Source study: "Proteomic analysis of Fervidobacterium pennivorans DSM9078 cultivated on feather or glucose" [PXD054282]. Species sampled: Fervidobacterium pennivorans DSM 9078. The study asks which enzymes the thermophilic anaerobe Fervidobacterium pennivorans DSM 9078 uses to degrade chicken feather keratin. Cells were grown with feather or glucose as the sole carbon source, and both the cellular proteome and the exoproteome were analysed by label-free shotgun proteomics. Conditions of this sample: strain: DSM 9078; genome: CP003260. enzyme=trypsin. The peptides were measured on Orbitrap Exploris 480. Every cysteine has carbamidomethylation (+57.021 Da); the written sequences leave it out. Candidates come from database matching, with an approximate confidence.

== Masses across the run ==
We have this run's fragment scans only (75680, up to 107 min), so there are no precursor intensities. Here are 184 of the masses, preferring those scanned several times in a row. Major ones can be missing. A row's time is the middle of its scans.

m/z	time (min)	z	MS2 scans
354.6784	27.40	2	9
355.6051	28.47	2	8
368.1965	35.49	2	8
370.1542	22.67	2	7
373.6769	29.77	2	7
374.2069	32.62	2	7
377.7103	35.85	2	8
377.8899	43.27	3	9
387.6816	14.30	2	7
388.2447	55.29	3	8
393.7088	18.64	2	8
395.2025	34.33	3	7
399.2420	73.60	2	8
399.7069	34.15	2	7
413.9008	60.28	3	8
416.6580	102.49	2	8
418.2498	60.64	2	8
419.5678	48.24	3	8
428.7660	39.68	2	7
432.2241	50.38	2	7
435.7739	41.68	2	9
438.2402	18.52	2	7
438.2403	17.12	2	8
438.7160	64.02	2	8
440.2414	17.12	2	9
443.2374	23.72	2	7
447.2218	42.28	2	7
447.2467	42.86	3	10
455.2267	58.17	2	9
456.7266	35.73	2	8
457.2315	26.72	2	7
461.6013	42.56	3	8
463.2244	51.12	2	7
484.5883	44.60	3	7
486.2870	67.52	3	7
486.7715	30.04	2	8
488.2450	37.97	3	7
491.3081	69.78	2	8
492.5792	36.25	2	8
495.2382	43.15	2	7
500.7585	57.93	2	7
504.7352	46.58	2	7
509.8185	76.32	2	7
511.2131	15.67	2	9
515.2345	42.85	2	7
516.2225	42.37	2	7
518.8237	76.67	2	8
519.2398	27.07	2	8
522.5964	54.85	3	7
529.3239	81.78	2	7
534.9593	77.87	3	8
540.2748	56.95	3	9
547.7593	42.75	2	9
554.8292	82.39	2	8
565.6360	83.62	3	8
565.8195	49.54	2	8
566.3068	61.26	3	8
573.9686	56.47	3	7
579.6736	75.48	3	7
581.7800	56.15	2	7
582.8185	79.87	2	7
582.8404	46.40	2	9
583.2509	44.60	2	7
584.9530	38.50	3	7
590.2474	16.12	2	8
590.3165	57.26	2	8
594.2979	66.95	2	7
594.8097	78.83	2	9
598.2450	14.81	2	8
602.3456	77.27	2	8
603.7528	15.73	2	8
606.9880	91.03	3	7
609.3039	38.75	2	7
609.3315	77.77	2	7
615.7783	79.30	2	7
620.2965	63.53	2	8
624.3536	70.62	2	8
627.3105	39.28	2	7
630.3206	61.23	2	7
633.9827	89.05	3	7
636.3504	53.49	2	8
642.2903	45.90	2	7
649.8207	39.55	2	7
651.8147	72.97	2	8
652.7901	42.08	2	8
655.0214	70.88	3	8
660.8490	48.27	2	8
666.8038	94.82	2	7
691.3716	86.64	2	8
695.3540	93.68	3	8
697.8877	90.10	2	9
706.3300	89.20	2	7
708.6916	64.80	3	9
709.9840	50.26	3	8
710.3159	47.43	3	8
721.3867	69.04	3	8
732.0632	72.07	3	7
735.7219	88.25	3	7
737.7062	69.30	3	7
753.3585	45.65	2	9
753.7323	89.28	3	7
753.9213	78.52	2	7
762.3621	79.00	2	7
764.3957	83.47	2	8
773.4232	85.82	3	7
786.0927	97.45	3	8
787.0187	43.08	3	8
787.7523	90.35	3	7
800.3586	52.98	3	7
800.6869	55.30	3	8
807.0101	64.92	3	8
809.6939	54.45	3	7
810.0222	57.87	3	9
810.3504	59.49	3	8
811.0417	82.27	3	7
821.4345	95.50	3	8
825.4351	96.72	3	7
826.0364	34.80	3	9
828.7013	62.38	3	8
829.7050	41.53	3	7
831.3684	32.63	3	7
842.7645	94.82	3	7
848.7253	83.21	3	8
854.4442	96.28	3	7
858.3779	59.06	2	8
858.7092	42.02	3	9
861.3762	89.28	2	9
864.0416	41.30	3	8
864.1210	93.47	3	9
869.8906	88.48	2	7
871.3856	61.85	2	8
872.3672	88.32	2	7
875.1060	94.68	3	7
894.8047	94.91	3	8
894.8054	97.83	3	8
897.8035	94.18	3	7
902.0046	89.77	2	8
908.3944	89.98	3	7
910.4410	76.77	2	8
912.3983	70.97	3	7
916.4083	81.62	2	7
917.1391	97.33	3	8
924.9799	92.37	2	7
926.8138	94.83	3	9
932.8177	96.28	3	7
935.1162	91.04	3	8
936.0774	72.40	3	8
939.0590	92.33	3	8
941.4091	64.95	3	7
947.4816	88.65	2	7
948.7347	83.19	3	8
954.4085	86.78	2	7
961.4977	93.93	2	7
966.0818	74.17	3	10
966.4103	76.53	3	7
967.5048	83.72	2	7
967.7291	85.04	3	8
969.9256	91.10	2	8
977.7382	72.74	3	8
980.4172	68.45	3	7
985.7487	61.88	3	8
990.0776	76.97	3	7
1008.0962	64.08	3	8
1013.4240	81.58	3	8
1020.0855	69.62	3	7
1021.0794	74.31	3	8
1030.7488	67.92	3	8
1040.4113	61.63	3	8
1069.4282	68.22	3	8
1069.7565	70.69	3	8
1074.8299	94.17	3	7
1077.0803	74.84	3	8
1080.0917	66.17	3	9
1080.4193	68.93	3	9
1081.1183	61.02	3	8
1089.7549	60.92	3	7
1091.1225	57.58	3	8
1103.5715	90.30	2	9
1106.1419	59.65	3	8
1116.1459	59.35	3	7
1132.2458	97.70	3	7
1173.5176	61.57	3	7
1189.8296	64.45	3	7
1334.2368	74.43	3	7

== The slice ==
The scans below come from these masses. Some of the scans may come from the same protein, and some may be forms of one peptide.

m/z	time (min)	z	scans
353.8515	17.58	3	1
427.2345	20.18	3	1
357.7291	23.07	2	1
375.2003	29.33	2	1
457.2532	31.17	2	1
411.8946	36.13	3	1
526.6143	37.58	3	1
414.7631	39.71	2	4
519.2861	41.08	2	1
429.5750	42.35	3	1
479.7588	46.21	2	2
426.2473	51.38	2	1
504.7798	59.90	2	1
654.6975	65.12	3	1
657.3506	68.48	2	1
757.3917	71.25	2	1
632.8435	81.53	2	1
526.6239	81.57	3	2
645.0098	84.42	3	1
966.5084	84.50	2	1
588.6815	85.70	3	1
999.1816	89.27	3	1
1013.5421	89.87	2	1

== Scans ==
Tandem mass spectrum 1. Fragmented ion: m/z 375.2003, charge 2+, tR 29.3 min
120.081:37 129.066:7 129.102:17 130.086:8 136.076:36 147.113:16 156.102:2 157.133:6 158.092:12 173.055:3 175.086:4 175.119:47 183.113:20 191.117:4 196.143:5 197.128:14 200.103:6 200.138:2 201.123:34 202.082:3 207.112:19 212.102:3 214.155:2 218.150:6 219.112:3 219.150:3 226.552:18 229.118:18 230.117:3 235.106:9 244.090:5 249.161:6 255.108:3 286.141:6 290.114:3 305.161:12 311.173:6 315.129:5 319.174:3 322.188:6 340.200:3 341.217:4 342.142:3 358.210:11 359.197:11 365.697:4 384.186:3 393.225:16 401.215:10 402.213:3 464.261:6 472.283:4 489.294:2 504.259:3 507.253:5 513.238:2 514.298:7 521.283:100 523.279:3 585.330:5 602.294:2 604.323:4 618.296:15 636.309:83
Leading candidate: LDGAAFR
Match confidence: 99%
What each peak is:
120.081 37 imm. F
129.066 7 GA internal
129.102 17 n/a
130.086 8 n/a
136.076 36 n/a
147.113 16 n/a
156.102 2 n/a
157.133 6 n/a
158.092 12 y_1-17
173.055 3 DG internal
175.086 4 n/a
175.119 47 y_1
183.113 20 n/a
191.117 4 AF-28 internal
196.143 5 n/a
197.128 14 n/a
200.103 6 GAA internal
200.138 2 n/a
201.123 34 a_2
202.082 3 n/a
207.112 19 n/a
212.102 3 n/a
214.155 2 n/a
218.150 6 n/a
219.112 3 AF internal
219.150 3 n/a
226.552 18 n/a
229.118 18 b_2
230.117 3 n/a
235.106 9 n/a
244.090 5 DGA internal
249.161 6 n/a
255.108 3 n/a
286.141 6 b_3
290.114 3 n/a
305.161 12 y_2-17
311.173 6 n/a
315.129 5 DGAA internal
319.174 3 n/a
322.188 6 y_2
340.200 3 n/a
341.217 4 n/a
342.142 3 n/a
358.210 11 n/a
359.197 11 n/a
365.697 4 n/a
384.186 3 n/a
393.225 16 y_3
401.215 10 n/a
402.213 3 n/a
464.261 6 y_4
472.283 4 n/a
489.294 2 n/a
504.259 3 y_5-17
507.253 5 n/a
513.238 2 n/a
514.298 7 n/a
521.283 100 y_5
523.279 3 n/a
585.330 5 n/a
602.294 2 n/a
604.323 4 n/a
618.296 15 y_6-18
636.309 83 y_6

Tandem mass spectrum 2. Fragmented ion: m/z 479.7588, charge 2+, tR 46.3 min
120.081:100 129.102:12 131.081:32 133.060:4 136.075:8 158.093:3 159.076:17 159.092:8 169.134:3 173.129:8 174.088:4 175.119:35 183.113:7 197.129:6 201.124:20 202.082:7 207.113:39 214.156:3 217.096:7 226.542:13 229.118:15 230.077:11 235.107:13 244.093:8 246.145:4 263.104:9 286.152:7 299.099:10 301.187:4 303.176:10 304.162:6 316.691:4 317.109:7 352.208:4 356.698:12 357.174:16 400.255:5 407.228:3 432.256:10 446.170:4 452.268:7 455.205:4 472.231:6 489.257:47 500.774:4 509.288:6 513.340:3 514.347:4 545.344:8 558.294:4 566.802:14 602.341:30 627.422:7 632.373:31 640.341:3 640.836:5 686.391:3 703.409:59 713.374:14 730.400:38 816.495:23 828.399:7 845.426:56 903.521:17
Leading candidate: IDQIWQR
Match confidence: 99%
What each peak is:
120.081 100 n/a
129.102 12 n/a
131.081 32 n/a
133.060 4 n/a
136.075 8 n/a
158.093 3 y_1-17
159.076 17 n/a
159.092 8 imm. W
169.134 3 n/a
173.129 8 n/a
174.088 4 n/a
175.119 35 y_1
183.113 7 n/a
197.129 6 n/a
201.124 20 a_2
202.082 7 n/a
207.113 39 n/a
214.156 3 n/a
217.096 7 n/a
226.542 13 n/a
229.118 15 b_2
230.077 11 n/a
235.107 13 n/a
244.093 8 n/a
246.145 4 n/a
263.104 9 n/a
286.152 7 y_2-17
299.099 10 n/a
301.187 4 n/a
303.176 10 y_2
304.162 6 n/a
316.691 4 n/a
317.109 7 n/a
352.208 4 n/a
356.698 12 n/a
357.174 16 b_3
400.255 5 n/a
407.228 3 n/a
432.256 10 n/a
446.170 4 n/a
452.268 7 n/a
455.205 4 n/a
472.231 6 y_3-17
489.257 47 y_3
500.774 4 n/a
509.288 6 n/a
513.340 3 n/a
514.347 4 n/a
545.344 8 n/a
558.294 4 n/a
566.802 14 n/a
602.341 30 y_4
627.422 7 n/a
632.373 31 n/a
640.341 3 n/a
640.836 5 n/a
686.391 3 n/a
703.409 59 n/a
713.374 14 y_5-17
730.400 38 y_5
816.495 23 n/a
828.399 7 y_6-17
845.426 56 y_6
903.521 17 n/a
Probable second peptide in the scan: ASFDNSLASLKER, charge 3, m/z 479.92; its peaks: 159.076 (b_2) | 304.162 (y_2) | 432.256 (y_3) | 545.344 (y_4) | 632.373 (y_5) | 703.409 (y_6) | 816.495 (y_7) | 903.521 (y_8)

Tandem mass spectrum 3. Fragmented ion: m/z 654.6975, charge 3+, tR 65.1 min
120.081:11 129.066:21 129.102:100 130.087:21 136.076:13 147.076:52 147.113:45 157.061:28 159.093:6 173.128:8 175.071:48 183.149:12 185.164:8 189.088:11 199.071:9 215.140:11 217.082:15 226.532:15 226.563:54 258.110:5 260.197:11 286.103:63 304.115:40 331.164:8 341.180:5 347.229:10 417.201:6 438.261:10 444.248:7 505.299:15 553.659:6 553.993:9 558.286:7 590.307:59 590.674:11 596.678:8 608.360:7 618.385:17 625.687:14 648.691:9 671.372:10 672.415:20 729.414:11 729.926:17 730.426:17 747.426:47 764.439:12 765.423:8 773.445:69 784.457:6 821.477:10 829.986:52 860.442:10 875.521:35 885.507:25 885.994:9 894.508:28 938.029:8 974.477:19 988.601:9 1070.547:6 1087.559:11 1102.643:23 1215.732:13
Leading candidate: SSELSDKLNIKELSASLK
Match confidence: 99%
What each peak is:
120.081 11 n/a
129.066 21 n/a
129.102 100 y_1-18
130.087 21 y_1-17
136.076 13 n/a
147.076 52 a_2
147.113 45 y_1
157.061 28 b_2-18
159.093 6 n/a
173.128 8 n/a
175.071 48 b_2
183.149 12 n/a
185.164 8 n/a
189.088 11 SE-28 internal
199.071 9 SE-18 internal
215.140 11 n/a
217.082 15 SE internal
226.532 15 n/a
226.563 54 n/a
258.110 5 n/a
260.197 11 y_2
286.103 63 b_3-18
304.115 40 b_3
331.164 8 SDK internal
341.180 5 n/a
347.229 10 y_3
417.201 6 b_4
438.261 10 y_8^2
444.248 7 LSDK internal
505.299 15 y_5
553.659 6 y_15^3
553.993 9 y_15^3 iso1
558.286 7 n/a
590.307 59 n/a
590.674 11 n/a
596.678 8 y_16^3
608.360 7 y_11^2
618.385 17 y_6
625.687 14 y_17^3
648.691 9 p-18^3
671.372 10 n/a
672.415 20 y_12^2
729.414 11 y_7-18
729.926 17 y_13^2
730.426 17 y_13^2 iso1
747.426 47 y_7
764.439 12 y_14-18^2
765.423 8 n/a
773.445 69 y_14^2
784.457 6 n/a
821.477 10 y_15-17^2
829.986 52 y_15^2
860.442 10 b_8
875.521 35 y_8
885.507 25 y_16-18^2
885.994 9 y_16-17^2
894.508 28 y_16^2
938.029 8 y_17^2
974.477 19 b_9
988.601 9 y_9
1070.547 6 b_10-17
1087.559 11 b_10
1102.643 23 y_10
1215.732 13 y_11

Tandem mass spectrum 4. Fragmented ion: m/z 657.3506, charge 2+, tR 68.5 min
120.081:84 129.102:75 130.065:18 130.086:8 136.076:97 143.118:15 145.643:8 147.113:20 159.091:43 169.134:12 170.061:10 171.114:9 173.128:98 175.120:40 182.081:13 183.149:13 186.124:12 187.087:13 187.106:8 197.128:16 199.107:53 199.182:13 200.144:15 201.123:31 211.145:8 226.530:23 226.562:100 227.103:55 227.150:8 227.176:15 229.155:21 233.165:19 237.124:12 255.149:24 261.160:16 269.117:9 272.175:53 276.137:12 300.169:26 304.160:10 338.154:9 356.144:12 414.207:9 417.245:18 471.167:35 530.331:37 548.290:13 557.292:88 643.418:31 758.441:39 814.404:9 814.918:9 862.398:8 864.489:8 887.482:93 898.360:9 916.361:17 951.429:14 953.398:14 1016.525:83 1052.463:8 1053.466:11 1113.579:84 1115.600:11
Leading candidate: SLPEEDIILER
Match confidence: 99%
What each peak is:
120.081 84 n/a
129.102 75 n/a
130.065 18 n/a
130.086 8 n/a
136.076 97 n/a
143.118 15 n/a
145.643 8 n/a
147.113 20 n/a
159.091 43 n/a
169.134 12 n/a
170.061 10 n/a
171.114 9 n/a
173.128 98 a_2
175.120 40 y_1
182.081 13 n/a
183.149 13 n/a
186.124 12 n/a
187.087 13 n/a
187.106 8 n/a
197.128 16 n/a
199.107 53 n/a
199.182 13 n/a
200.144 15 n/a
201.123 31 b_2
211.145 8 n/a
226.530 23 n/a
226.562 100 n/a
227.103 55 n/a
227.150 8 n/a
227.176 15 n/a
229.155 21 n/a
233.165 19 n/a
237.124 12 n/a
255.149 24 n/a
261.160 16 n/a
269.117 9 n/a
272.175 53 n/a
276.137 12 n/a
300.169 26 n/a
304.160 10 y_2
338.154 9 n/a
356.144 12 PEE internal
414.207 9 n/a
417.245 18 y_3
471.167 35 n/a
530.331 37 y_4
548.290 13 y_9-18^2
557.292 88 y_9^2
643.418 31 y_5
758.441 39 y_6
814.404 9 n/a
814.918 9 n/a
862.398 8 n/a
864.489 8 n/a
887.482 93 y_7
898.360 9 n/a
916.361 17 n/a
951.429 14 n/a
953.398 14 n/a
1016.525 83 y_8
1052.463 8 n/a
1053.466 11 n/a
1113.579 84 y_9
1115.600 11 n/a

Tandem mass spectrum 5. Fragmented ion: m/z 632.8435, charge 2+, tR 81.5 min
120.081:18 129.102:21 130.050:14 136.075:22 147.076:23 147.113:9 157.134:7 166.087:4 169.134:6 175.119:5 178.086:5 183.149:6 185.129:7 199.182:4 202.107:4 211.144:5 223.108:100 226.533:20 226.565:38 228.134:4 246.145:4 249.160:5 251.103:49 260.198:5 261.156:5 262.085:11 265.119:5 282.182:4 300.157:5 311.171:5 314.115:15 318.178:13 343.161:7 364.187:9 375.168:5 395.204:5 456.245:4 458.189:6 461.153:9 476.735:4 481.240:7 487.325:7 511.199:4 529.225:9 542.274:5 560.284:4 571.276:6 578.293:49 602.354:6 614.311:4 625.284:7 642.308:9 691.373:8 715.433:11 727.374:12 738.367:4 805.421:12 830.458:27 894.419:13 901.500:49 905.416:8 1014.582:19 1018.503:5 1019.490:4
Leading candidate: SYIADIDNIIK
Match confidence: 99%
What each peak is:
120.081 18 n/a
129.102 21 y_1-18
130.050 14 n/a
136.075 22 imm. Y
147.076 23 n/a
147.113 9 y_1
157.134 7 n/a
166.087 4 n/a
169.134 6 n/a
175.119 5 n/a
178.086 5 n/a
183.149 6 n/a
185.129 7 n/a
199.182 4 n/a
202.107 4 n/a
211.144 5 n/a
223.108 100 a_2
226.533 20 n/a
226.565 38 n/a
228.134 4 n/a
246.145 4 n/a
249.160 5 n/a
251.103 49 b_2
260.198 5 y_2
261.156 5 n/a
262.085 11 n/a
265.119 5 n/a
282.182 4 n/a
300.157 5 IAD internal
311.171 5 n/a
314.115 15 n/a
318.178 13 n/a
343.161 7 IDN internal
364.187 9 b_3
375.168 5 n/a
395.204 5 n/a
456.245 4 IDNI internal
458.189 6 DIDN internal
461.153 9 n/a
476.735 4 n/a
481.240 7 n/a
487.325 7 y_4
511.199 4 n/a
529.225 9 n/a
542.274 5 n/a
560.284 4 n/a
571.276 6 n/a
578.293 49 n/a
602.354 6 y_5
614.311 4 n/a
625.284 7 n/a
642.308 9 n/a
691.373 8 n/a
715.433 11 y_6
727.374 12 n/a
738.367 4 n/a
805.421 12 n/a
830.458 27 y_7
894.419 13 n/a
901.500 49 y_8
905.416 8 n/a
1014.582 19 y_9
1018.503 5 n/a
1019.490 4 n/a

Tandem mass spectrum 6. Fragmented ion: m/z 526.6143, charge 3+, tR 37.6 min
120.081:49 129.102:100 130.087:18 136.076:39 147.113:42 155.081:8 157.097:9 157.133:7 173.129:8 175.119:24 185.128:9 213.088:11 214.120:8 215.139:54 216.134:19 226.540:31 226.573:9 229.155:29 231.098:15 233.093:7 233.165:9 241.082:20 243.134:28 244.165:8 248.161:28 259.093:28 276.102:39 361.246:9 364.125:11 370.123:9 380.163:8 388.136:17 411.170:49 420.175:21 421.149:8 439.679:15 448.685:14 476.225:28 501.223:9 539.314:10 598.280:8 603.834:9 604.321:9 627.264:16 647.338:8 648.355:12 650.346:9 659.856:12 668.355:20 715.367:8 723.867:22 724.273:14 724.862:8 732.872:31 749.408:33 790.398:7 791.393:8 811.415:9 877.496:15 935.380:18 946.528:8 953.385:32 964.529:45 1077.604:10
Leading candidate: IEEEISKTSAELTK
Match confidence: 99%
What each peak is:
120.081 49 n/a
129.102 100 y_1-18
130.087 18 y_1-17
136.076 39 n/a
147.113 42 y_1
155.081 8 n/a
157.097 9 n/a
157.133 7 n/a
173.129 8 n/a
175.119 24 n/a
185.128 9 n/a
213.088 11 n/a
214.120 8 n/a
215.139 54 a_2
216.134 19 n/a
226.540 31 n/a
226.573 9 n/a
229.155 29 n/a
231.098 15 n/a
233.093 7 n/a
233.165 9 n/a
241.082 20 n/a
243.134 28 b_2
244.165 8 n/a
248.161 28 y_2
259.093 28 n/a
276.102 39 n/a
361.246 9 y_3
364.125 11 n/a
370.123 9 EEE-18 internal
380.163 8 n/a
388.136 17 EEE internal
411.170 49 n/a
420.175 21 n/a
421.149 8 n/a
439.679 15 n/a
448.685 14 n/a
476.225 28 n/a
501.223 9 b_4
539.314 10 y_10^2
598.280 8 n/a
603.834 9 y_11^2
604.321 9 n/a
627.264 16 n/a
647.338 8 n/a
648.355 12 y_6
650.346 9 n/a
659.856 12 n/a
668.355 20 y_12^2
715.367 8 n/a
723.867 22 y_13-18^2
724.273 14 n/a
724.862 8 n/a
732.872 31 y_13^2
749.408 33 y_7
790.398 7 n/a
791.393 8 n/a
811.415 9 b_7-18
877.496 15 y_8
935.380 18 n/a
946.528 8 y_9-18
953.385 32 n/a
964.529 45 y_9
1077.604 10 y_10

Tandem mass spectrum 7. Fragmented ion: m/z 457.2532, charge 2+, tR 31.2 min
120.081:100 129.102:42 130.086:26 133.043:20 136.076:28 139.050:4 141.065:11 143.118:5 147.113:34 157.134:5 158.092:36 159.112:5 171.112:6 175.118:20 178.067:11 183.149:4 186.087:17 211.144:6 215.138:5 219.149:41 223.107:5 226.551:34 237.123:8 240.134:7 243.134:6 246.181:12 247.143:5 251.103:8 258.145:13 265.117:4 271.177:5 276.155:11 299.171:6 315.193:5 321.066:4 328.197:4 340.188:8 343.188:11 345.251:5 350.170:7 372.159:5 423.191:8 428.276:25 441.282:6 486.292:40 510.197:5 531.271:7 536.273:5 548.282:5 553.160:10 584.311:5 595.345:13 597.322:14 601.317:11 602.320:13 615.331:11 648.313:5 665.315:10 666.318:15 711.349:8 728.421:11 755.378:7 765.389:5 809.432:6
Leading candidate: NAIEPLEK
Match confidence: 99%
What each peak is:
120.081 100 n/a
129.102 42 y_1-18
130.086 26 y_1-17
133.043 20 n/a
136.076 28 n/a
139.050 4 n/a
141.065 11 n/a
143.118 5 n/a
147.113 34 y_1
157.134 5 n/a
158.092 36 a_2
159.112 5 n/a
171.112 6 n/a
175.118 20 n/a
178.067 11 n/a
183.149 4 n/a
186.087 17 b_2
211.144 6 n/a
215.138 5 n/a
219.149 41 n/a
223.107 5 n/a
226.551 34 n/a
237.123 8 n/a
240.134 7 n/a
243.134 6 n/a
246.181 12 n/a
247.143 5 n/a
251.103 8 n/a
258.145 13 y_2-18
265.117 4 n/a
271.177 5 a_3
276.155 11 y_2
299.171 6 b_3
315.193 5 n/a
321.066 4 n/a
328.197 4 n/a
340.188 8 IEP internal
343.188 11 n/a
345.251 5 n/a
350.170 7 n/a
372.159 5 n/a
423.191 8 n/a
428.276 25 n/a
441.282 6 n/a
486.292 40 y_4
510.197 5 n/a
531.271 7 n/a
536.273 5 n/a
548.282 5 n/a
553.160 10 n/a
584.311 5 n/a
595.345 13 n/a
597.322 14 y_5-18
601.317 11 n/a
602.320 13 n/a
615.331 11 y_5
648.313 5 n/a
665.315 10 n/a
666.318 15 n/a
711.349 8 n/a
728.421 11 y_6
755.378 7 n/a
765.389 5 n/a
809.432 6 n/a

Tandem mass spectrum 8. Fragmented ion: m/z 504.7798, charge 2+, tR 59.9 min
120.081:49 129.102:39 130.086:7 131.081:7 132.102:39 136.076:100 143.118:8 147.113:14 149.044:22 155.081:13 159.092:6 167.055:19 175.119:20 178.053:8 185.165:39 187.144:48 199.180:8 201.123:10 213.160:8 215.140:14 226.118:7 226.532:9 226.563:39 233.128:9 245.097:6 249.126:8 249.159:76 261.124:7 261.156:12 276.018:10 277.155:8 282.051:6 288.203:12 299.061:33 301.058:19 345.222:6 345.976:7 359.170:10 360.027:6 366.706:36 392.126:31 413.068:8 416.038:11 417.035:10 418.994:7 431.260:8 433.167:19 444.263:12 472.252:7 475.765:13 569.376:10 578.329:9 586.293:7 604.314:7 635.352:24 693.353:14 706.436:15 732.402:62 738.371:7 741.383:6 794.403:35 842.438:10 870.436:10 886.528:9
Leading candidate: YIPGFGLNK
Match confidence: 95%
What each peak is:
120.081 49 imm. F
129.102 39 y_1-18
130.086 7 y_1-17
131.081 7 n/a
132.102 39 n/a
136.076 100 imm. Y
143.118 8 n/a
147.113 14 y_1
149.044 22 n/a
155.081 13 n/a
159.092 6 n/a
167.055 19 n/a
175.119 20 n/a
178.053 8 n/a
185.165 39 n/a
187.144 48 n/a
199.180 8 n/a
201.123 10 n/a
213.160 8 n/a
215.140 14 n/a
226.118 7 n/a
226.532 9 n/a
226.563 39 n/a
233.128 9 n/a
245.097 6 n/a
249.126 8 n/a
249.159 76 a_2
261.124 7 n/a
261.156 12 y_2
276.018 10 n/a
277.155 8 b_2
282.051 6 n/a
288.203 12 n/a
299.061 33 n/a
301.058 19 n/a
345.222 6 n/a
345.976 7 n/a
359.170 10 PGFG internal
360.027 6 n/a
366.706 36 y_7^2
392.126 31 n/a
413.068 8 n/a
416.038 11 n/a
417.035 10 n/a
418.994 7 n/a
431.260 8 y_4
433.167 19 n/a
444.263 12 n/a
472.252 7 PGFGL internal
475.765 13 n/a
569.376 10 n/a
578.329 9 y_5
586.293 7 n/a
604.314 7 n/a
635.352 24 y_6
693.353 14 n/a
706.436 15 n/a
732.402 62 y_7
738.371 7 n/a
741.383 6 n/a
794.403 35 n/a
842.438 10 n/a
870.436 10 n/a
886.528 9 n/a

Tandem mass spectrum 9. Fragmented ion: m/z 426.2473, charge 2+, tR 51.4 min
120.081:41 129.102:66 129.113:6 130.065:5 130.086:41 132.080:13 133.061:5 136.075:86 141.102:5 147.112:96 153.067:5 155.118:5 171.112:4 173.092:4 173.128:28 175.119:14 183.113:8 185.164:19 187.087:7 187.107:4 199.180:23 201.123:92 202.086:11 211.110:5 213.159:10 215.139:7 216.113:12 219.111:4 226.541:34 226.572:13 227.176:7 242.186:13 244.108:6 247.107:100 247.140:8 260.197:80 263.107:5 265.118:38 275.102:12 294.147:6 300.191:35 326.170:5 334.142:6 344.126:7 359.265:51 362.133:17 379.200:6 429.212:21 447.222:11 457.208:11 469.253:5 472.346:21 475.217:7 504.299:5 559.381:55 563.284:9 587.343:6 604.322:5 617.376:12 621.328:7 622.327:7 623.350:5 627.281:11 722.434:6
Leading candidate: EYSLVLK
Match confidence: 98%
What each peak is:
120.081 41 n/a
129.102 66 y_1-18
129.113 6 n/a
130.065 5 n/a
130.086 41 y_1-17
132.080 13 n/a
133.061 5 n/a
136.075 86 imm. Y
141.102 5 n/a
147.112 96 y_1
153.067 5 n/a
155.118 5 n/a
171.112 4 n/a
173.092 4 n/a
173.128 28 n/a
175.119 14 n/a
183.113 8 n/a
185.164 19 n/a
187.087 7 n/a
187.107 4 n/a
199.180 23 n/a
201.123 92 n/a
202.086 11 n/a
211.110 5 n/a
213.159 10 n/a
215.139 7 n/a
216.113 12 n/a
219.111 4 n/a
226.541 34 n/a
226.572 13 n/a
227.176 7 n/a
242.186 13 y_2-18
244.108 6 n/a
247.107 100 n/a
247.140 8 n/a
260.197 80 y_2
263.107 5 n/a
265.118 38 a_2
275.102 12 b_2-18
294.147 6 n/a
300.191 35 SLV internal
326.170 5 n/a
334.142 6 n/a
344.126 7 n/a
359.265 51 y_3
362.133 17 b_3-18
379.200 6 n/a
429.212 21 n/a
447.222 11 n/a
457.208 11 n/a
469.253 5 n/a
472.346 21 y_4
475.217 7 b_4-18
504.299 5 n/a
559.381 55 y_5
563.284 9 n/a
587.343 6 n/a
604.322 5 n/a
617.376 12 n/a
621.328 7 n/a
622.327 7 n/a
623.350 5 n/a
627.281 11 n/a
722.434 6 n/a

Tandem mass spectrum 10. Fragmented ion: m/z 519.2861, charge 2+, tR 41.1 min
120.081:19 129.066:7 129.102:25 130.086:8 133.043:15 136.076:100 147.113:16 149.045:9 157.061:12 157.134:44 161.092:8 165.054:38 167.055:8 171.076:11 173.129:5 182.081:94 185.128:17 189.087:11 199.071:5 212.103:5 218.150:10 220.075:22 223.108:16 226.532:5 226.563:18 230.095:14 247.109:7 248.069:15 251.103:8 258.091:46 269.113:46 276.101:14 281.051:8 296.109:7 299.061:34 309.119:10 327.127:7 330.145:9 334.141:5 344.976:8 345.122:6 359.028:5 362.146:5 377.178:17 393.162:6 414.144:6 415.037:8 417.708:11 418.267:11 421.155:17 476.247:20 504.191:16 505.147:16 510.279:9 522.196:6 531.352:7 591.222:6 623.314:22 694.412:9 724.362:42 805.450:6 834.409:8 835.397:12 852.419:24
Leading candidate: QSQYLSLAK
Match confidence: 85%
What each peak is:
120.081 19 n/a
129.066 7 n/a
129.102 25 y_1-18
130.086 8 y_1-17
133.043 15 n/a
136.076 100 imm. Y
147.113 16 y_1
149.045 9 n/a
157.061 12 n/a
157.134 44 n/a
161.092 8 n/a
165.054 38 n/a
167.055 8 n/a
171.076 11 n/a
173.129 5 n/a
182.081 94 n/a
185.128 17 n/a
189.087 11 n/a
199.071 5 b_2-17
212.103 5 n/a
218.150 10 y_2
220.075 22 n/a
223.108 16 n/a
226.532 5 n/a
226.563 18 n/a
230.095 14 n/a
247.109 7 n/a
248.069 15 n/a
251.103 8 n/a
258.091 46 n/a
269.113 46 n/a
276.101 14 n/a
281.051 8 n/a
296.109 7 n/a
299.061 34 n/a
309.119 10 n/a
327.127 7 b_3-17
330.145 9 n/a
334.141 5 n/a
344.976 8 n/a
345.122 6 n/a
359.028 5 n/a
362.146 5 n/a
377.178 17 n/a
393.162 6 n/a
414.144 6 n/a
415.037 8 n/a
417.708 11 n/a
418.267 11 y_4
421.155 17 n/a
476.247 20 n/a
504.191 16 n/a
505.147 16 n/a
510.279 9 p-18^2
522.196 6 n/a
531.352 7 y_5
591.222 6 n/a
623.314 22 n/a
694.412 9 y_6
724.362 42 n/a
805.450 6 y_7-17
834.409 8 n/a
835.397 12 n/a
852.419 24 n/a

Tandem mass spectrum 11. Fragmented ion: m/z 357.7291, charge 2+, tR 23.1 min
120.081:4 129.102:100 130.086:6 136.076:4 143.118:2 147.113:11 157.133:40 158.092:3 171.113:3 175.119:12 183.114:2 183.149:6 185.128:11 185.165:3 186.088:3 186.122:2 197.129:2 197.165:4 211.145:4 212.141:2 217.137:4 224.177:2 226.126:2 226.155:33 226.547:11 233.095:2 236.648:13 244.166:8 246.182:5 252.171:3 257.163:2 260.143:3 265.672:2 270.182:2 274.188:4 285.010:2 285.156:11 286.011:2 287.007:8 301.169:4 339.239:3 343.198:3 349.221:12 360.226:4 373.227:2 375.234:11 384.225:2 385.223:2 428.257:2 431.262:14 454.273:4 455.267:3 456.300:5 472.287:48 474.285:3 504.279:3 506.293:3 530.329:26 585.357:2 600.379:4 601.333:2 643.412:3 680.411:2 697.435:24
Leading candidate: ALVANVK
Match confidence: 95%
What each peak is:
120.081 4 n/a
129.102 100 y_1-18
130.086 6 y_1-17
136.076 4 n/a
143.118 2 n/a
147.113 11 y_1
157.133 40 a_2
158.092 3 n/a
171.113 3 n/a
175.119 12 n/a
183.114 2 n/a
183.149 6 n/a
185.128 11 b_2
185.165 3 n/a
186.088 3 n/a
186.122 2 n/a
197.129 2 n/a
197.165 4 n/a
211.145 4 n/a
212.141 2 n/a
217.137 4 n/a
224.177 2 n/a
226.126 2 n/a
226.155 33 n/a
226.547 11 n/a
233.095 2 n/a
236.648 13 n/a
244.166 8 n/a
246.182 5 y_2
252.171 3 n/a
257.163 2 n/a
260.143 3 n/a
265.672 2 y_5^2
270.182 2 n/a
274.188 4 n/a
285.010 2 n/a
285.156 11 VAN internal
286.011 2 n/a
287.007 8 n/a
301.169 4 n/a
339.239 3 n/a
343.198 3 y_3-17
349.221 12 p-17^2
360.226 4 y_3
373.227 2 n/a
375.234 11 n/a
384.225 2 VANV internal
385.223 2 n/a
428.257 2 n/a
431.262 14 y_4
454.273 4 n/a
455.267 3 n/a
456.300 5 n/a
472.287 48 n/a
474.285 3 n/a
504.279 3 n/a
506.293 3 n/a
530.329 26 y_5
585.357 2 n/a
600.379 4 n/a
601.333 2 n/a
643.412 3 y_6
680.411 2 n/a
697.435 24 n/a
Probable second peptide in the scan: MKIPKPTVR, charge 3, m/z 357.22; its peaks: 175.119 (y_1) | 260.143 (b_2) | 274.188 (y_2) | 373.227 (b_3) | 375.234 (y_3) | 472.287 (y_4) | 600.379 (y_5) | 697.435 (y_6)

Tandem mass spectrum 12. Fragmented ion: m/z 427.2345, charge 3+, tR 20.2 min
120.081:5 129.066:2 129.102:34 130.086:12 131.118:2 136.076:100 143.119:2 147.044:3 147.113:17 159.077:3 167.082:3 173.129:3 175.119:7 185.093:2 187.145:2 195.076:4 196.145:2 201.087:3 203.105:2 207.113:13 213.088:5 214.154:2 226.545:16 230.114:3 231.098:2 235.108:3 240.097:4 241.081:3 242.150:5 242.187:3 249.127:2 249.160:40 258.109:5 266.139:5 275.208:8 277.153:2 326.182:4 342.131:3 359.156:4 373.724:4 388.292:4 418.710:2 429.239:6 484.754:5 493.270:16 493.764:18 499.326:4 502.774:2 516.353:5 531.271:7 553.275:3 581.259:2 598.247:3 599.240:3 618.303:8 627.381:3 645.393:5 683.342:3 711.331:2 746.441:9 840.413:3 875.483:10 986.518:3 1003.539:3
Leading candidate: YIQETEQLKK
Match confidence: 99%
What each peak is:
120.081 5 n/a
129.066 2 n/a
129.102 34 y_1-18
130.086 12 y_1-17
131.118 2 n/a
136.076 100 imm. Y
143.119 2 n/a
147.044 3 n/a
147.113 17 y_1
159.077 3 n/a
167.082 3 n/a
173.129 3 n/a
175.119 7 n/a
185.093 2 n/a
187.145 2 n/a
195.076 4 n/a
196.145 2 n/a
201.087 3 n/a
203.105 2 n/a
207.113 13 n/a
213.088 5 ET-18 internal
214.154 2 IQ-28 internal
226.545 16 n/a
230.114 3 QE-28 internal
231.098 2 ET internal
235.108 3 n/a
240.097 4 QE-18 internal
241.081 3 n/a
242.150 5 IQ internal
242.187 3 LK internal
249.127 2 n/a
249.160 40 a_2
258.109 5 QE internal
266.139 5 n/a
275.208 8 y_2
277.153 2 b_2
326.182 4 n/a
342.131 3 n/a
359.156 4 QET internal
373.724 4 y_6^2
388.292 4 y_3
418.710 2 n/a
429.239 6 y_7-18^2
484.754 5 n/a
493.270 16 y_8-18^2
493.764 18 y_8-17^2
499.326 4 y_4-17
502.774 2 n/a
516.353 5 y_4
531.271 7 n/a
553.275 3 n/a
581.259 2 n/a
598.247 3 n/a
599.240 3 n/a
618.303 8 n/a
627.381 3 y_5-18
645.393 5 y_5
683.342 3 n/a
711.331 2 n/a
746.441 9 y_6
840.413 3 n/a
875.483 10 y_7
986.518 3 y_8-17
1003.539 3 y_8

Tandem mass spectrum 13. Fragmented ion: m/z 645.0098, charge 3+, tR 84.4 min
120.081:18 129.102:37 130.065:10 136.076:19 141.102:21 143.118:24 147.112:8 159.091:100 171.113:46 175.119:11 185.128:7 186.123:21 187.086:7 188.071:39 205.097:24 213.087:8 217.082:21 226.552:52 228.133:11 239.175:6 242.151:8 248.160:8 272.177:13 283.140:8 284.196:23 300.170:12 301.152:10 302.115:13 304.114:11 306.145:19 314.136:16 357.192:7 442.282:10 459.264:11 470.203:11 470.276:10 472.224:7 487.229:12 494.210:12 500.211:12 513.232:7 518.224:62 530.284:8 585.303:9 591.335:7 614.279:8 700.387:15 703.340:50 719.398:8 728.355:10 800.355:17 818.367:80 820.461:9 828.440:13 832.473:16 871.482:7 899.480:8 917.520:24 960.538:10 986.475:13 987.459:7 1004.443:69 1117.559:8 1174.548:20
Leading candidate: LNNVTGEMLQLQTEITK picked at isotope +1
Match confidence: 90%
What each peak is:
120.081 18 n/a
129.102 37 y_1-18
130.065 10 n/a
136.076 19 n/a
141.102 21 n/a
143.118 24 n/a
147.112 8 y_1
159.091 100 n/a
171.113 46 n/a
175.119 11 n/a
185.128 7 n/a
186.123 21 n/a
187.086 7 n/a
188.071 39 n/a
205.097 24 n/a
213.087 8 n/a
217.082 21 n/a
226.552 52 n/a
228.133 11 b_2
239.175 6 n/a
242.151 8 n/a
248.160 8 y_2
272.177 13 n/a
283.140 8 n/a
284.196 23 n/a
300.170 12 n/a
301.152 10 n/a
302.115 13 n/a
304.114 11 n/a
306.145 19 n/a
314.136 16 n/a
357.192 7 n/a
442.282 10 n/a
459.264 11 n/a
470.203 11 n/a
470.276 10 n/a
472.224 7 n/a
487.229 12 n/a
494.210 12 n/a
500.211 12 n/a
513.232 7 n/a
518.224 62 n/a
530.284 8 n/a
585.303 9 n/a
591.335 7 y_5
614.279 8 n/a
700.387 15 n/a
703.340 50 n/a
719.398 8 y_6
728.355 10 b_7
800.355 17 n/a
818.367 80 n/a
820.461 9 n/a
828.440 13 n/a
832.473 16 y_7
871.482 7 n/a
899.480 8 n/a
917.520 24 n/a
960.538 10 y_8
986.475 13 n/a
987.459 7 n/a
1004.443 69 n/a
1117.559 8 n/a
1174.548 20 n/a

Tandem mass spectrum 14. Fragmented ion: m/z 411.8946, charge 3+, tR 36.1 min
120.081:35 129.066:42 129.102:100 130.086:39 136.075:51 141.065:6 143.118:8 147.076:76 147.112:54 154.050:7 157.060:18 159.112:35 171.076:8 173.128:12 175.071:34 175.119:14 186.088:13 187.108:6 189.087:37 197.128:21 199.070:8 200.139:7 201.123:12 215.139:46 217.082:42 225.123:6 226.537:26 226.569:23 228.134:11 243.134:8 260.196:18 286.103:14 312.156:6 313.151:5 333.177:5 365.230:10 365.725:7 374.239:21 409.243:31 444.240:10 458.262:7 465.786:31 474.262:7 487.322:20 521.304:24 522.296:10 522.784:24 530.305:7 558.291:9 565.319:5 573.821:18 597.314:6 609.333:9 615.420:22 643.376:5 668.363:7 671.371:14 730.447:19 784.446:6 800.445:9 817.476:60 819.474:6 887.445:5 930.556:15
Compared with scan 3, this peptide measures about 728.41 Da lighter. Recurring here: that scan's b_2, y_1 and y_2. Shifted by that mass, divided by the ion's charge: that scan's y_10 to 374.239 (y_3 here), y_11 to 487.322 (y_4 here), y_13^2 to 365.725 (y_6^2 here), y_14^2 to 409.243 (y_7^2 here), y_15^2 to 465.786 (y_8^2 here).
Leading candidate: SSELSDKLNIK
Match confidence: 99%
What each peak is:
120.081 35 n/a
129.066 42 n/a
129.102 100 y_1-18
130.086 39 y_1-17
136.075 51 n/a
141.065 6 n/a
143.118 8 n/a
147.076 76 a_2
147.112 54 y_1
154.050 7 n/a
157.060 18 b_2-18
159.112 35 n/a
171.076 8 n/a
173.128 12 LS-28 internal
175.071 34 b_2
175.119 14 n/a
186.088 13 n/a
187.108 6 n/a
189.087 37 SE-28 internal
197.128 21 n/a
199.070 8 SE-18 internal
200.139 7 LN-28 internal
201.123 12 LS internal
215.139 46 EL-28 internal
217.082 42 SE internal
225.123 6 EL-18 internal
226.537 26 n/a
226.569 23 n/a
228.134 11 LN internal
243.134 8 EL internal
260.196 18 y_2
286.103 14 b_3-18
312.156 6 n/a
313.151 5 n/a
333.177 5 n/a
365.230 10 n/a
365.725 7 y_6^2
374.239 21 y_3
409.243 31 y_7^2
444.240 10 n/a
458.262 7 n/a
465.786 31 y_8^2
474.262 7 n/a
487.322 20 y_4
521.304 24 y_9-18^2
522.296 10 n/a
522.784 24 n/a
530.305 7 y_9^2
558.291 9 n/a
565.319 5 n/a
573.821 18 y_10^2
597.314 6 n/a
609.333 9 n/a
615.420 22 y_5
643.376 5 n/a
668.363 7 n/a
671.371 14 n/a
730.447 19 y_6
784.446 6 n/a
800.445 9 y_7-17
817.476 60 y_7
819.474 6 n/a
887.445 5 n/a
930.556 15 y_8

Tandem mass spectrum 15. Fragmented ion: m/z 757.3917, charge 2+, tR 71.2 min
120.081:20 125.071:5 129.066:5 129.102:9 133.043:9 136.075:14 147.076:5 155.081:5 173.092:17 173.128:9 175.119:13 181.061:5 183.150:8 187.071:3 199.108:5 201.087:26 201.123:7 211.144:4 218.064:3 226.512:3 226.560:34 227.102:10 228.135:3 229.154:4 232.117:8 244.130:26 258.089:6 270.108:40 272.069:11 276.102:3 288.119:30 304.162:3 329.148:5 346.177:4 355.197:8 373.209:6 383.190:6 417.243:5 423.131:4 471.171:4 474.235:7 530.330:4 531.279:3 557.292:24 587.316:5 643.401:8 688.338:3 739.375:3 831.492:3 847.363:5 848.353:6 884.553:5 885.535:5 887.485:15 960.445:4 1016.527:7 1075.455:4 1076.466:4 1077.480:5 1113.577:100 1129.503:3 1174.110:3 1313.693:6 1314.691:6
Compared with scan 4, this peptide measures about 200.08 Da heavier. The peaks in common include that scan's y_1, y_2, y_3, y_4, y_7, y_8, y_9 and y_9^2.
Leading candidate: AESLPEEDIILER
Match confidence: 99%
What each peak is:
120.081 20 n/a
125.071 5 n/a
129.066 5 n/a
129.102 9 n/a
133.043 9 n/a
136.075 14 n/a
147.076 5 n/a
155.081 5 n/a
173.092 17 a_2
173.128 9 SL-28 internal
175.119 13 y_1
181.061 5 n/a
183.150 8 LP-28 internal
187.071 3 n/a
199.108 5 PE-28 internal
201.087 26 b_2
201.123 7 SL internal
211.144 4 LP internal
218.064 3 n/a
226.512 3 n/a
226.560 34 n/a
227.102 10 PE internal
228.135 3 n/a
229.154 4 n/a
232.117 8 n/a
244.130 26 n/a
258.089 6 n/a
270.108 40 b_3-18
272.069 11 n/a
276.102 3 n/a
288.119 30 b_3
304.162 3 y_2
329.148 5 n/a
346.177 4 n/a
355.197 8 n/a
373.209 6 n/a
383.190 6 b_4-18
417.243 5 y_3
423.131 4 n/a
471.171 4 PEED internal
474.235 7 n/a
530.330 4 y_4
531.279 3 n/a
557.292 24 y_9^2
587.316 5 n/a
643.401 8 n/a
688.338 3 n/a
739.375 3 n/a
831.492 3 n/a
847.363 5 n/a
848.353 6 n/a
884.553 5 n/a
885.535 5 n/a
887.485 15 y_7
960.445 4 n/a
1016.527 7 y_8
1075.455 4 n/a
1076.466 4 n/a
1077.480 5 n/a
1113.577 100 y_9
1129.503 3 n/a
1174.110 3 n/a
1313.693 6 y_11
1314.691 6 y_11 iso1

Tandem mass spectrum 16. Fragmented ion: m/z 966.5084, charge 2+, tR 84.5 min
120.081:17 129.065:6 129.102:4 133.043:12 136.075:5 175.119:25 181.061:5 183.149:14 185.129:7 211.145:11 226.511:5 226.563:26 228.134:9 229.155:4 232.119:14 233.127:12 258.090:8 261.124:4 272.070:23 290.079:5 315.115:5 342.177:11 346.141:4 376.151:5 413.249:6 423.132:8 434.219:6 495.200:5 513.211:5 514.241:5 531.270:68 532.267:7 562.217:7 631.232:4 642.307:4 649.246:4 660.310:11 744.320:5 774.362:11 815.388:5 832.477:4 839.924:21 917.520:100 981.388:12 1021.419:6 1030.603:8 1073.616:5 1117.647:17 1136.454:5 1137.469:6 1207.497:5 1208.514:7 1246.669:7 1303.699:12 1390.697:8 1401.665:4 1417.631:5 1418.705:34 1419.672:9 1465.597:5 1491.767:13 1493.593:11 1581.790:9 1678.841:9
Leading candidate: LNNVTGEMLQLQTEITK
Match confidence: 90%
What each peak is:
120.081 17 n/a
129.065 6 n/a
129.102 4 y_1-18
133.043 12 n/a
136.075 5 n/a
175.119 25 n/a
181.061 5 n/a
183.149 14 n/a
185.129 7 n/a
211.145 11 n/a
226.511 5 n/a
226.563 26 n/a
228.134 9 b_2
229.155 4 n/a
232.119 14 n/a
233.127 12 n/a
258.090 8 n/a
261.124 4 n/a
272.070 23 n/a
290.079 5 n/a
315.115 5 n/a
342.177 11 b_3
346.141 4 n/a
376.151 5 n/a
413.249 6 n/a
423.132 8 n/a
434.219 6 n/a
495.200 5 n/a
513.211 5 n/a
514.241 5 n/a
531.270 68 n/a
532.267 7 n/a
562.217 7 n/a
631.232 4 n/a
642.307 4 n/a
649.246 4 n/a
660.310 11 n/a
744.320 5 n/a
774.362 11 n/a
815.388 5 n/a
832.477 4 y_7
839.924 21 n/a
917.520 100 n/a
981.388 12 n/a
1021.419 6 n/a
1030.603 8 n/a
1073.616 5 y_9
1117.647 17 n/a
1136.454 5 n/a
1137.469 6 n/a
1207.497 5 n/a
1208.514 7 n/a
1246.669 7 n/a
1303.699 12 n/a
1390.697 8 n/a
1401.665 4 n/a
1417.631 5 n/a
1418.705 34 n/a
1419.672 9 n/a
1465.597 5 n/a
1491.767 13 y_13
1493.593 11 n/a
1581.790 9 n/a
1678.841 9 n/a
Probable second peptide in the scan: ALAPYDGESIPGGYAIALR, charge 2, m/z 967.50; its peaks: 175.119 (y_1) | 185.129 (b_2) | 917.520 (y_9) | 1030.603 (y_10) | 1246.669 (y_12) | 1303.699 (y_13) | 1581.790 (y_15) | 1678.841 (y_16)

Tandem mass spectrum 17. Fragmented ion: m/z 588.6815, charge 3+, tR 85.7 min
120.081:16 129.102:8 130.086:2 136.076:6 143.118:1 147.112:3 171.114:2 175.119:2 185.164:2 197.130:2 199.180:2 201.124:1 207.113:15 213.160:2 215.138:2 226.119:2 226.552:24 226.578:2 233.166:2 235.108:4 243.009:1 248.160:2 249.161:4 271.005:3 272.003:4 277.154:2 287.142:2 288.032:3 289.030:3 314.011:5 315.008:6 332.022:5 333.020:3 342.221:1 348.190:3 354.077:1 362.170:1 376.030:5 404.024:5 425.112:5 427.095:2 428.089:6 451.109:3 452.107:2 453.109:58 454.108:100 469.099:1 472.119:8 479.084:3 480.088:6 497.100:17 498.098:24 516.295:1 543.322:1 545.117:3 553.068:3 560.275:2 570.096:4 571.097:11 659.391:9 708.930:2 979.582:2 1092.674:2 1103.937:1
Leading candidate: SFLVPQLKEYSLVLK
Match confidence: 90%
What each peak is:
120.081 16 imm. F
129.102 8 y_1-18
130.086 2 y_1-17
136.076 6 imm. Y
143.118 1 n/a
147.112 3 y_1
171.114 2 n/a
175.119 2 n/a
185.164 2 n/a
197.130 2 n/a
199.180 2 n/a
201.124 1 n/a
207.113 15 a_2
213.160 2 n/a
215.138 2 n/a
226.119 2 n/a
226.552 24 n/a
226.578 2 n/a
233.166 2 n/a
235.108 4 b_2
243.009 1 n/a
248.160 2 n/a
249.161 4 n/a
271.005 3 n/a
272.003 4 n/a
277.154 2 n/a
287.142 2 n/a
288.032 3 n/a
289.030 3 n/a
314.011 5 n/a
315.008 6 n/a
332.022 5 n/a
333.020 3 n/a
342.221 1 n/a
348.190 3 b_3
354.077 1 n/a
362.170 1 n/a
376.030 5 n/a
404.024 5 n/a
425.112 5 n/a
427.095 2 n/a
428.089 6 n/a
451.109 3 n/a
452.107 2 n/a
453.109 58 n/a
454.108 100 n/a
469.099 1 n/a
472.119 8 n/a
479.084 3 n/a
480.088 6 n/a
497.100 17 n/a
498.098 24 n/a
516.295 1 n/a
543.322 1 n/a
545.117 3 n/a
553.068 3 n/a
560.275 2 n/a
570.096 4 n/a
571.097 11 n/a
659.391 9 y_11^2
708.930 2 y_12^2
979.582 2 y_8
1092.674 2 y_9
1103.937 1 n/a

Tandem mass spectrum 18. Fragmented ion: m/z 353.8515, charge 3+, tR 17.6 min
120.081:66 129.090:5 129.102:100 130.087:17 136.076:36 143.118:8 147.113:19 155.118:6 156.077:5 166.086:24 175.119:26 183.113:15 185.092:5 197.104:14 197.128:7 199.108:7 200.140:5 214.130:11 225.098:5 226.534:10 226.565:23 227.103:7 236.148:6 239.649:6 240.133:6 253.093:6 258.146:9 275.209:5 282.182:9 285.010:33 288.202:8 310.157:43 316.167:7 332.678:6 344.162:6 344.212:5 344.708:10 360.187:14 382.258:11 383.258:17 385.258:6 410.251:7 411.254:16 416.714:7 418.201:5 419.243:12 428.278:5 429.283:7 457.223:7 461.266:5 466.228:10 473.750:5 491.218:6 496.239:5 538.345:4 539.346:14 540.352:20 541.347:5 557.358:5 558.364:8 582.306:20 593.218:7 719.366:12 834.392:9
Leading candidate: KPDHYMLR
Match confidence: 99%
What each peak is:
120.081 66 n/a
129.090 5 n/a
129.102 100 n/a
130.087 17 n/a
136.076 36 imm. Y
143.118 8 n/a
147.113 19 n/a
155.118 6 n/a
156.077 5 n/a
166.086 24 n/a
175.119 26 y_1
183.113 15 n/a
185.092 5 n/a
197.104 14 n/a
197.128 7 n/a
199.108 7 n/a
200.140 5 n/a
214.130 11 n/a
225.098 5 n/a
226.534 10 n/a
226.565 23 n/a
227.103 7 n/a
236.148 6 n/a
239.649 6 n/a
240.133 6 n/a
253.093 6 n/a
258.146 9 n/a
275.209 5 n/a
282.182 9 n/a
285.010 33 n/a
288.202 8 y_2
310.157 43 n/a
316.167 7 n/a
332.678 6 n/a
344.162 6 n/a
344.212 5 n/a
344.708 10 n/a
360.187 14 y_5^2
382.258 11 n/a
383.258 17 n/a
385.258 6 n/a
410.251 7 n/a
411.254 16 n/a
416.714 7 n/a
418.201 5 n/a
419.243 12 y_3
428.278 5 n/a
429.283 7 n/a
457.223 7 y_7-18^2
461.266 5 n/a
466.228 10 y_7^2
473.750 5 n/a
491.218 6 n/a
496.239 5 n/a
538.345 4 n/a
539.346 14 n/a
540.352 20 n/a
541.347 5 n/a
557.358 5 n/a
558.364 8 n/a
582.306 20 y_4
593.218 7 n/a
719.366 12 y_5
834.392 9 y_6

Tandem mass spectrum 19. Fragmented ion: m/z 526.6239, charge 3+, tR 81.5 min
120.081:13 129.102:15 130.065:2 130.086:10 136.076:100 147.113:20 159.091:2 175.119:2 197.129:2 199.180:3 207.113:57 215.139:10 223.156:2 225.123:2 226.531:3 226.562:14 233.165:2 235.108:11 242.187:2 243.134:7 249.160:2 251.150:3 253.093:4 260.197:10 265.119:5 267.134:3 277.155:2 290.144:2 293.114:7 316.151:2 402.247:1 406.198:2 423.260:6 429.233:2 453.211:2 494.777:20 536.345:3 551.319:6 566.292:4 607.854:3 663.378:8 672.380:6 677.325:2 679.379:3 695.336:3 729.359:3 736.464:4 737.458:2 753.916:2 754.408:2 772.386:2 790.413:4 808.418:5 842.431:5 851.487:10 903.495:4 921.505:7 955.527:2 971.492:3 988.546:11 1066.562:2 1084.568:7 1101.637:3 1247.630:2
Leading candidate: AYELLHDSLLYLK
Match confidence: 50%
Also possible: AYEILHDSLLYLK [50%]
I/L variants: identical fragment masses.
What each peak is for the leading candidate:
120.081 13 n/a
129.102 15 y_1-18
130.065 2 n/a
130.086 10 y_1-17
136.076 100 imm. Y
147.113 20 y_1
159.091 2 n/a
175.119 2 n/a
197.129 2 n/a
199.180 3 n/a
207.113 57 a_2
215.139 10 EL-28 internal
223.156 2 LH-28 internal
225.123 2 EL-18 internal
226.531 3 n/a
226.562 14 n/a
233.165 2 n/a
235.108 11 b_2
242.187 2 y_2-18
243.134 7 EL internal
249.160 2 LY-28 internal
251.150 3 LH internal
253.093 4 HD internal
260.197 10 y_2
265.119 5 YE-28 internal
267.134 3 n/a
277.155 2 LY internal
290.144 2 n/a
293.114 7 YE internal
316.151 2 DSL internal
402.247 1 n/a
406.198 2 YEL internal
423.260 6 y_3
429.233 2 DSLL internal
453.211 2 LHDS internal
494.777 20 y_8^2
536.345 3 y_4
551.319 6 y_9^2
566.292 4 n/a
607.854 3 y_10^2
663.378 8 y_11-18^2
672.380 6 y_11^2
677.325 2 n/a
679.379 3 n/a
695.336 3 n/a
729.359 3 n/a
736.464 4 y_6
737.458 2 n/a
753.916 2 y_12^2
754.408 2 n/a
772.386 2 n/a
790.413 4 n/a
808.418 5 n/a
842.431 5 n/a
851.487 10 y_7
903.495 4 n/a
921.505 7 n/a
955.527 2 n/a
971.492 3 n/a
988.546 11 y_8
1066.562 2 n/a
1084.568 7 n/a
1101.637 3 y_9
1247.630 2 n/a

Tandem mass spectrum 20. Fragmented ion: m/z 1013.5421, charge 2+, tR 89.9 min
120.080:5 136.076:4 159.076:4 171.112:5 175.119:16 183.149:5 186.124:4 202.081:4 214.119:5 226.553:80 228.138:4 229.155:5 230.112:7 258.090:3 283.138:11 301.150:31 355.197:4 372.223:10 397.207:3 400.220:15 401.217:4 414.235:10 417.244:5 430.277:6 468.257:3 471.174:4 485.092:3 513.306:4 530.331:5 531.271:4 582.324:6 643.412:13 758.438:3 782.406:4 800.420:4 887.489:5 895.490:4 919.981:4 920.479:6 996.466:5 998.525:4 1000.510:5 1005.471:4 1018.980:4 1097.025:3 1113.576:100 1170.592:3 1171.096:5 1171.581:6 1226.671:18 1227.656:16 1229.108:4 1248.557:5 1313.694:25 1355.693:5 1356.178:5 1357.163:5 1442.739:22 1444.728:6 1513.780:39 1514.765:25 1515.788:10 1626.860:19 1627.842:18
Against scan 15, the neutral mass is about 512.30 Da heavier. The peaks in common include scan 15's y_1, y_3, y_4, y_7, y_9 and y_11. Shifted by that mass: that scan's b_3 to 800.420 (b_8 here).
Leading candidate: VSNVLAESLPEEDIILER
Match confidence: 99%
What each peak is:
120.080 5 n/a
136.076 4 n/a
159.076 4 n/a
171.112 5 n/a
175.119 16 y_1
183.149 5 n/a
186.124 4 NV-28 internal
202.081 4 SN internal
214.119 5 NV internal
226.553 80 n/a
228.138 4 n/a
229.155 5 n/a
230.112 7 n/a
258.090 3 n/a
283.138 11 b_3-18
301.150 31 b_3
355.197 4 n/a
372.223 10 a_4
397.207 3 n/a
400.220 15 b_4
401.217 4 n/a
414.235 10 SNVL internal
417.244 5 y_3
430.277 6 n/a
468.257 3 n/a
471.174 4 PEED internal
485.092 3 n/a
513.306 4 b_5
530.331 5 y_4
531.271 4 n/a
582.324 6 n/a
643.412 13 y_5
758.438 3 y_6
782.406 4 b_8-18
800.420 4 b_8
887.489 5 y_7
895.490 4 b_9-18
919.981 4 n/a
920.479 6 y_16^2
996.466 5 n/a
998.525 4 y_8-18
1000.510 5 n/a
1005.471 4 n/a
1018.980 4 n/a
1097.025 3 n/a
1113.576 100 y_9
1170.592 3 n/a
1171.096 5 n/a
1171.581 6 n/a
1226.671 18 y_10
1227.656 16 n/a
1229.108 4 n/a
1248.557 5 n/a
1313.694 25 y_11
1355.693 5 n/a
1356.178 5 n/a
1357.163 5 n/a
1442.739 22 y_12
1444.728 6 n/a
1513.780 39 y_13
1514.765 25 n/a
1515.788 10 n/a
1626.860 19 y_14
1627.842 18 n/a

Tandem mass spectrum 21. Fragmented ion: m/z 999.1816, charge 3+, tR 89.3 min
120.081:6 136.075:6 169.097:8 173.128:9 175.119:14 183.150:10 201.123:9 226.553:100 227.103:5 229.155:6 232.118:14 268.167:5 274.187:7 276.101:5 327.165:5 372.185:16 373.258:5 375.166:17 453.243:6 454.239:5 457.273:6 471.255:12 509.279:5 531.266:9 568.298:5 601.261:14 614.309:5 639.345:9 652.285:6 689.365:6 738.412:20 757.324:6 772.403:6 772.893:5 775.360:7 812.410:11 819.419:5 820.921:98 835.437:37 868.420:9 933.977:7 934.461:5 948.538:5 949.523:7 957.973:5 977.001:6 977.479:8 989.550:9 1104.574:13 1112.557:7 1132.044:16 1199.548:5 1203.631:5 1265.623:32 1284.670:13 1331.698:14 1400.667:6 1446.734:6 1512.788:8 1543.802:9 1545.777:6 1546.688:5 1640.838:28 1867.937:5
Leading candidate: unidentified

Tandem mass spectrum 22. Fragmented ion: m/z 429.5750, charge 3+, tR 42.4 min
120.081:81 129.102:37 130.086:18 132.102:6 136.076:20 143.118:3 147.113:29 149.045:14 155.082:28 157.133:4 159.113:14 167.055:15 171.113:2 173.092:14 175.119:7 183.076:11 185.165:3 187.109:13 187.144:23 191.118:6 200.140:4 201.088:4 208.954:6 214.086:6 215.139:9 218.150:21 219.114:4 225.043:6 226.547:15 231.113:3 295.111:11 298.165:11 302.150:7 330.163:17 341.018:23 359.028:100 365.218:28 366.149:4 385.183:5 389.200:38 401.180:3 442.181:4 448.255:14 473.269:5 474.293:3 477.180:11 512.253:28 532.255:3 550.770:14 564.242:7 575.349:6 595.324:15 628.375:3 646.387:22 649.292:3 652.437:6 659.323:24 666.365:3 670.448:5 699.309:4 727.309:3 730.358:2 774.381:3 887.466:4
Leading candidate: IASKLDWPGTAK
Match confidence: 90%
What each peak is:
120.081 81 n/a
129.102 37 y_1-18
130.086 18 y_1-17
132.102 6 n/a
136.076 20 n/a
143.118 3 n/a
147.113 29 y_1
149.045 14 n/a
155.082 28 n/a
157.133 4 a_2
159.113 14 n/a
167.055 15 n/a
171.113 2 n/a
173.092 14 n/a
175.119 7 n/a
183.076 11 n/a
185.165 3 n/a
187.109 13 n/a
187.144 23 n/a
191.118 6 n/a
200.140 4 y_2-18
201.088 4 n/a
208.954 6 n/a
214.086 6 n/a
215.139 9 n/a
218.150 21 y_2
219.114 4 n/a
225.043 6 n/a
226.547 15 n/a
231.113 3 n/a
295.111 11 n/a
298.165 11 n/a
302.150 7 n/a
330.163 17 n/a
341.018 23 n/a
359.028 100 n/a
365.218 28 n/a
366.149 4 n/a
385.183 5 n/a
389.200 38 n/a
401.180 3 n/a
442.181 4 n/a
448.255 14 n/a
473.269 5 y_5
474.293 3 n/a
477.180 11 n/a
512.253 28 n/a
532.255 3 n/a
550.770 14 n/a
564.242 7 n/a
575.349 6 n/a
595.324 15 n/a
628.375 3 b_6
646.387 22 n/a
649.292 3 n/a
652.437 6 n/a
659.323 24 n/a
666.365 3 n/a
670.448 5 n/a
699.309 4 n/a
727.309 3 n/a
730.358 2 n/a
774.381 3 y_7
887.466 4 y_8
Probable second peptide in the scan: EAFM(ox)FAK, charge 2, m/z 430.20; its peaks: 201.088 (b_2) | 365.218 (y_3) | 512.253 (y_4) | 659.323 (y_5) | 730.358 (y_6)

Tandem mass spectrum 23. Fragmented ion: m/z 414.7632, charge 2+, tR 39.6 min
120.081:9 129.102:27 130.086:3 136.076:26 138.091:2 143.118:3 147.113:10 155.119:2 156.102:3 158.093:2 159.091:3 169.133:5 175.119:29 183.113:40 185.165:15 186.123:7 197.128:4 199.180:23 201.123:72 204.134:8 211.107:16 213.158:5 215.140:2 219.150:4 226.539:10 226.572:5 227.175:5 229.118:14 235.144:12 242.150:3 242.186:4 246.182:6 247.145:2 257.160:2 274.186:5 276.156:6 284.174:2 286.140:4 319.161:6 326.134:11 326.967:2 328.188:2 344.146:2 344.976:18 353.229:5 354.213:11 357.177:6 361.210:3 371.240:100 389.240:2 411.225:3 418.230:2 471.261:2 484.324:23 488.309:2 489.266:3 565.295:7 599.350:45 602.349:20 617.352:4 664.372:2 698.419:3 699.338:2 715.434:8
Leading candidate: IILQDVK
Match confidence: 90%
What each peak is:
120.081 9 n/a
129.102 27 y_1-18
130.086 3 y_1-17
136.076 26 n/a
138.091 2 n/a
143.118 3 n/a
147.113 10 y_1
155.119 2 n/a
156.102 3 n/a
158.093 2 n/a
159.091 3 n/a
169.133 5 n/a
175.119 29 n/a
183.113 40 n/a
185.165 15 n/a
186.123 7 n/a
197.128 4 n/a
199.180 23 a_2
201.123 72 n/a
204.134 8 n/a
211.107 16 n/a
213.158 5 n/a
215.140 2 n/a
219.150 4 n/a
226.539 10 n/a
226.572 5 n/a
227.175 5 b_2
229.118 14 n/a
235.144 12 n/a
242.150 3 n/a
242.186 4 n/a
246.182 6 y_2
247.145 2 n/a
257.160 2 n/a
274.186 5 n/a
276.156 6 n/a
284.174 2 n/a
286.140 4 n/a
319.161 6 n/a
326.134 11 n/a
326.967 2 n/a
328.188 2 n/a
344.146 2 n/a
344.976 18 n/a
353.229 5 n/a
354.213 11 n/a
357.177 6 n/a
361.210 3 y_3
371.240 100 n/a
389.240 2 n/a
411.225 3 n/a
418.230 2 n/a
471.261 2 y_4-18
484.324 23 n/a
488.309 2 n/a
489.266 3 y_4
565.295 7 n/a
599.350 45 n/a
602.349 20 y_5
617.352 4 n/a
664.372 2 n/a
698.419 3 n/a
699.338 2 n/a
715.434 8 y_6
Probable second peptide in the scan: EVDIPVR, charge 2, m/z 414.23; its peaks: 175.119 (y_1) | 229.118 (b_2) | 274.186 (y_2) | 344.146 (b_3) | 371.240 (y_3) | 484.324 (y_4) | 599.350 (y_5) | 698.419 (y_6)

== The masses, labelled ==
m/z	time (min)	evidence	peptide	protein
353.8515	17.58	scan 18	KPDHYMLR	ABC-type maltose transport systems, permease component (H9UC49)
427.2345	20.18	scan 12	YIQETEQLKK	ABC-type maltose transport systems, permease component (H9UC49)
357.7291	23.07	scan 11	ALVANVK	ABC-type maltose transport systems, permease component (H9UC49)
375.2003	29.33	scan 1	LDGAAFR	ABC-type maltose transport systems, permease component (H9UC49)
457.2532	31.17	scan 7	NAIEPLEK	ABC-type maltose transport systems, permease component (H9UC49)
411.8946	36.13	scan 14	SSELSDKLNIK	ABC-type maltose transport systems, permease component (H9UC49)
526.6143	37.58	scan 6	IEEEISKTSAELTK	ABC-type maltose transport systems, permease component (H9UC49)
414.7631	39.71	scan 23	IILQDVK	ABC-type maltose transport systems, permease component (H9UC49)
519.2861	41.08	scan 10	QSQYLSLAK	ABC-type maltose transport systems, permease component (H9UC49)
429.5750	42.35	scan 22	IASKLDWPGTAK	ABC-type maltose transport systems, permease component (H9UC49)
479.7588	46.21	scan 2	IDQIWQR	ABC-type maltose transport systems, permease component (H9UC49)
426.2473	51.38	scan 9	EYSLVLK	ABC-type maltose transport systems, permease component (H9UC49)
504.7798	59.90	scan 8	YIPGFGLNK	ABC-type maltose transport systems, permease component (H9UC49)
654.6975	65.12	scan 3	SSELSDKLNIKELSASLK	ABC-type maltose transport systems, permease component (H9UC49)
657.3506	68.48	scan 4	SLPEEDIILER	ABC-type maltose transport systems, permease component (H9UC49)
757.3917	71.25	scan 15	AESLPEEDIILER	ABC-type maltose transport systems, permease component (H9UC49)
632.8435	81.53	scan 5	SYIADIDNIIK	ABC-type maltose transport systems, permease component (H9UC49)
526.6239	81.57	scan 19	AYELLHDSLLYLK (I or L uncertain)	ABC-type maltose transport systems, permease component (H9UC49)
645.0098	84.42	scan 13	LNNVTGEMLQLQTEITK picked at isotope +1	ABC-type maltose transport systems, permease component (H9UC49)
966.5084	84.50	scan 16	LNNVTGEMLQLQTEITK	ABC-type maltose transport systems, permease component (H9UC49)
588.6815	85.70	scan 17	SFLVPQLKEYSLVLK	ABC-type maltose transport systems, permease component (H9UC49)
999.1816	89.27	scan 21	not assigned	-
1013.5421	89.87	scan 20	VSNVLAESLPEEDIILER	ABC-type maltose transport systems, permease component (H9UC49)

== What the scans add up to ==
- Scans 1, 2, 3, 4, 5, 6, 7, 8, 9, 10, 11, 12, 13, 14, 15, 16, 17, 18, 19, 20, 22 and 23: 21 peptides of ABC-type maltose transport systems, permease component (Ferpe_0982, H9UC49). These scans cover residues 103-112, 135-145, 208-215, 221-229, 233-247, 258-275, 356-372, 380-406, 419-425, 463-474, 549-566, 568-589, 656-664 and 741-747 of its 803 residues.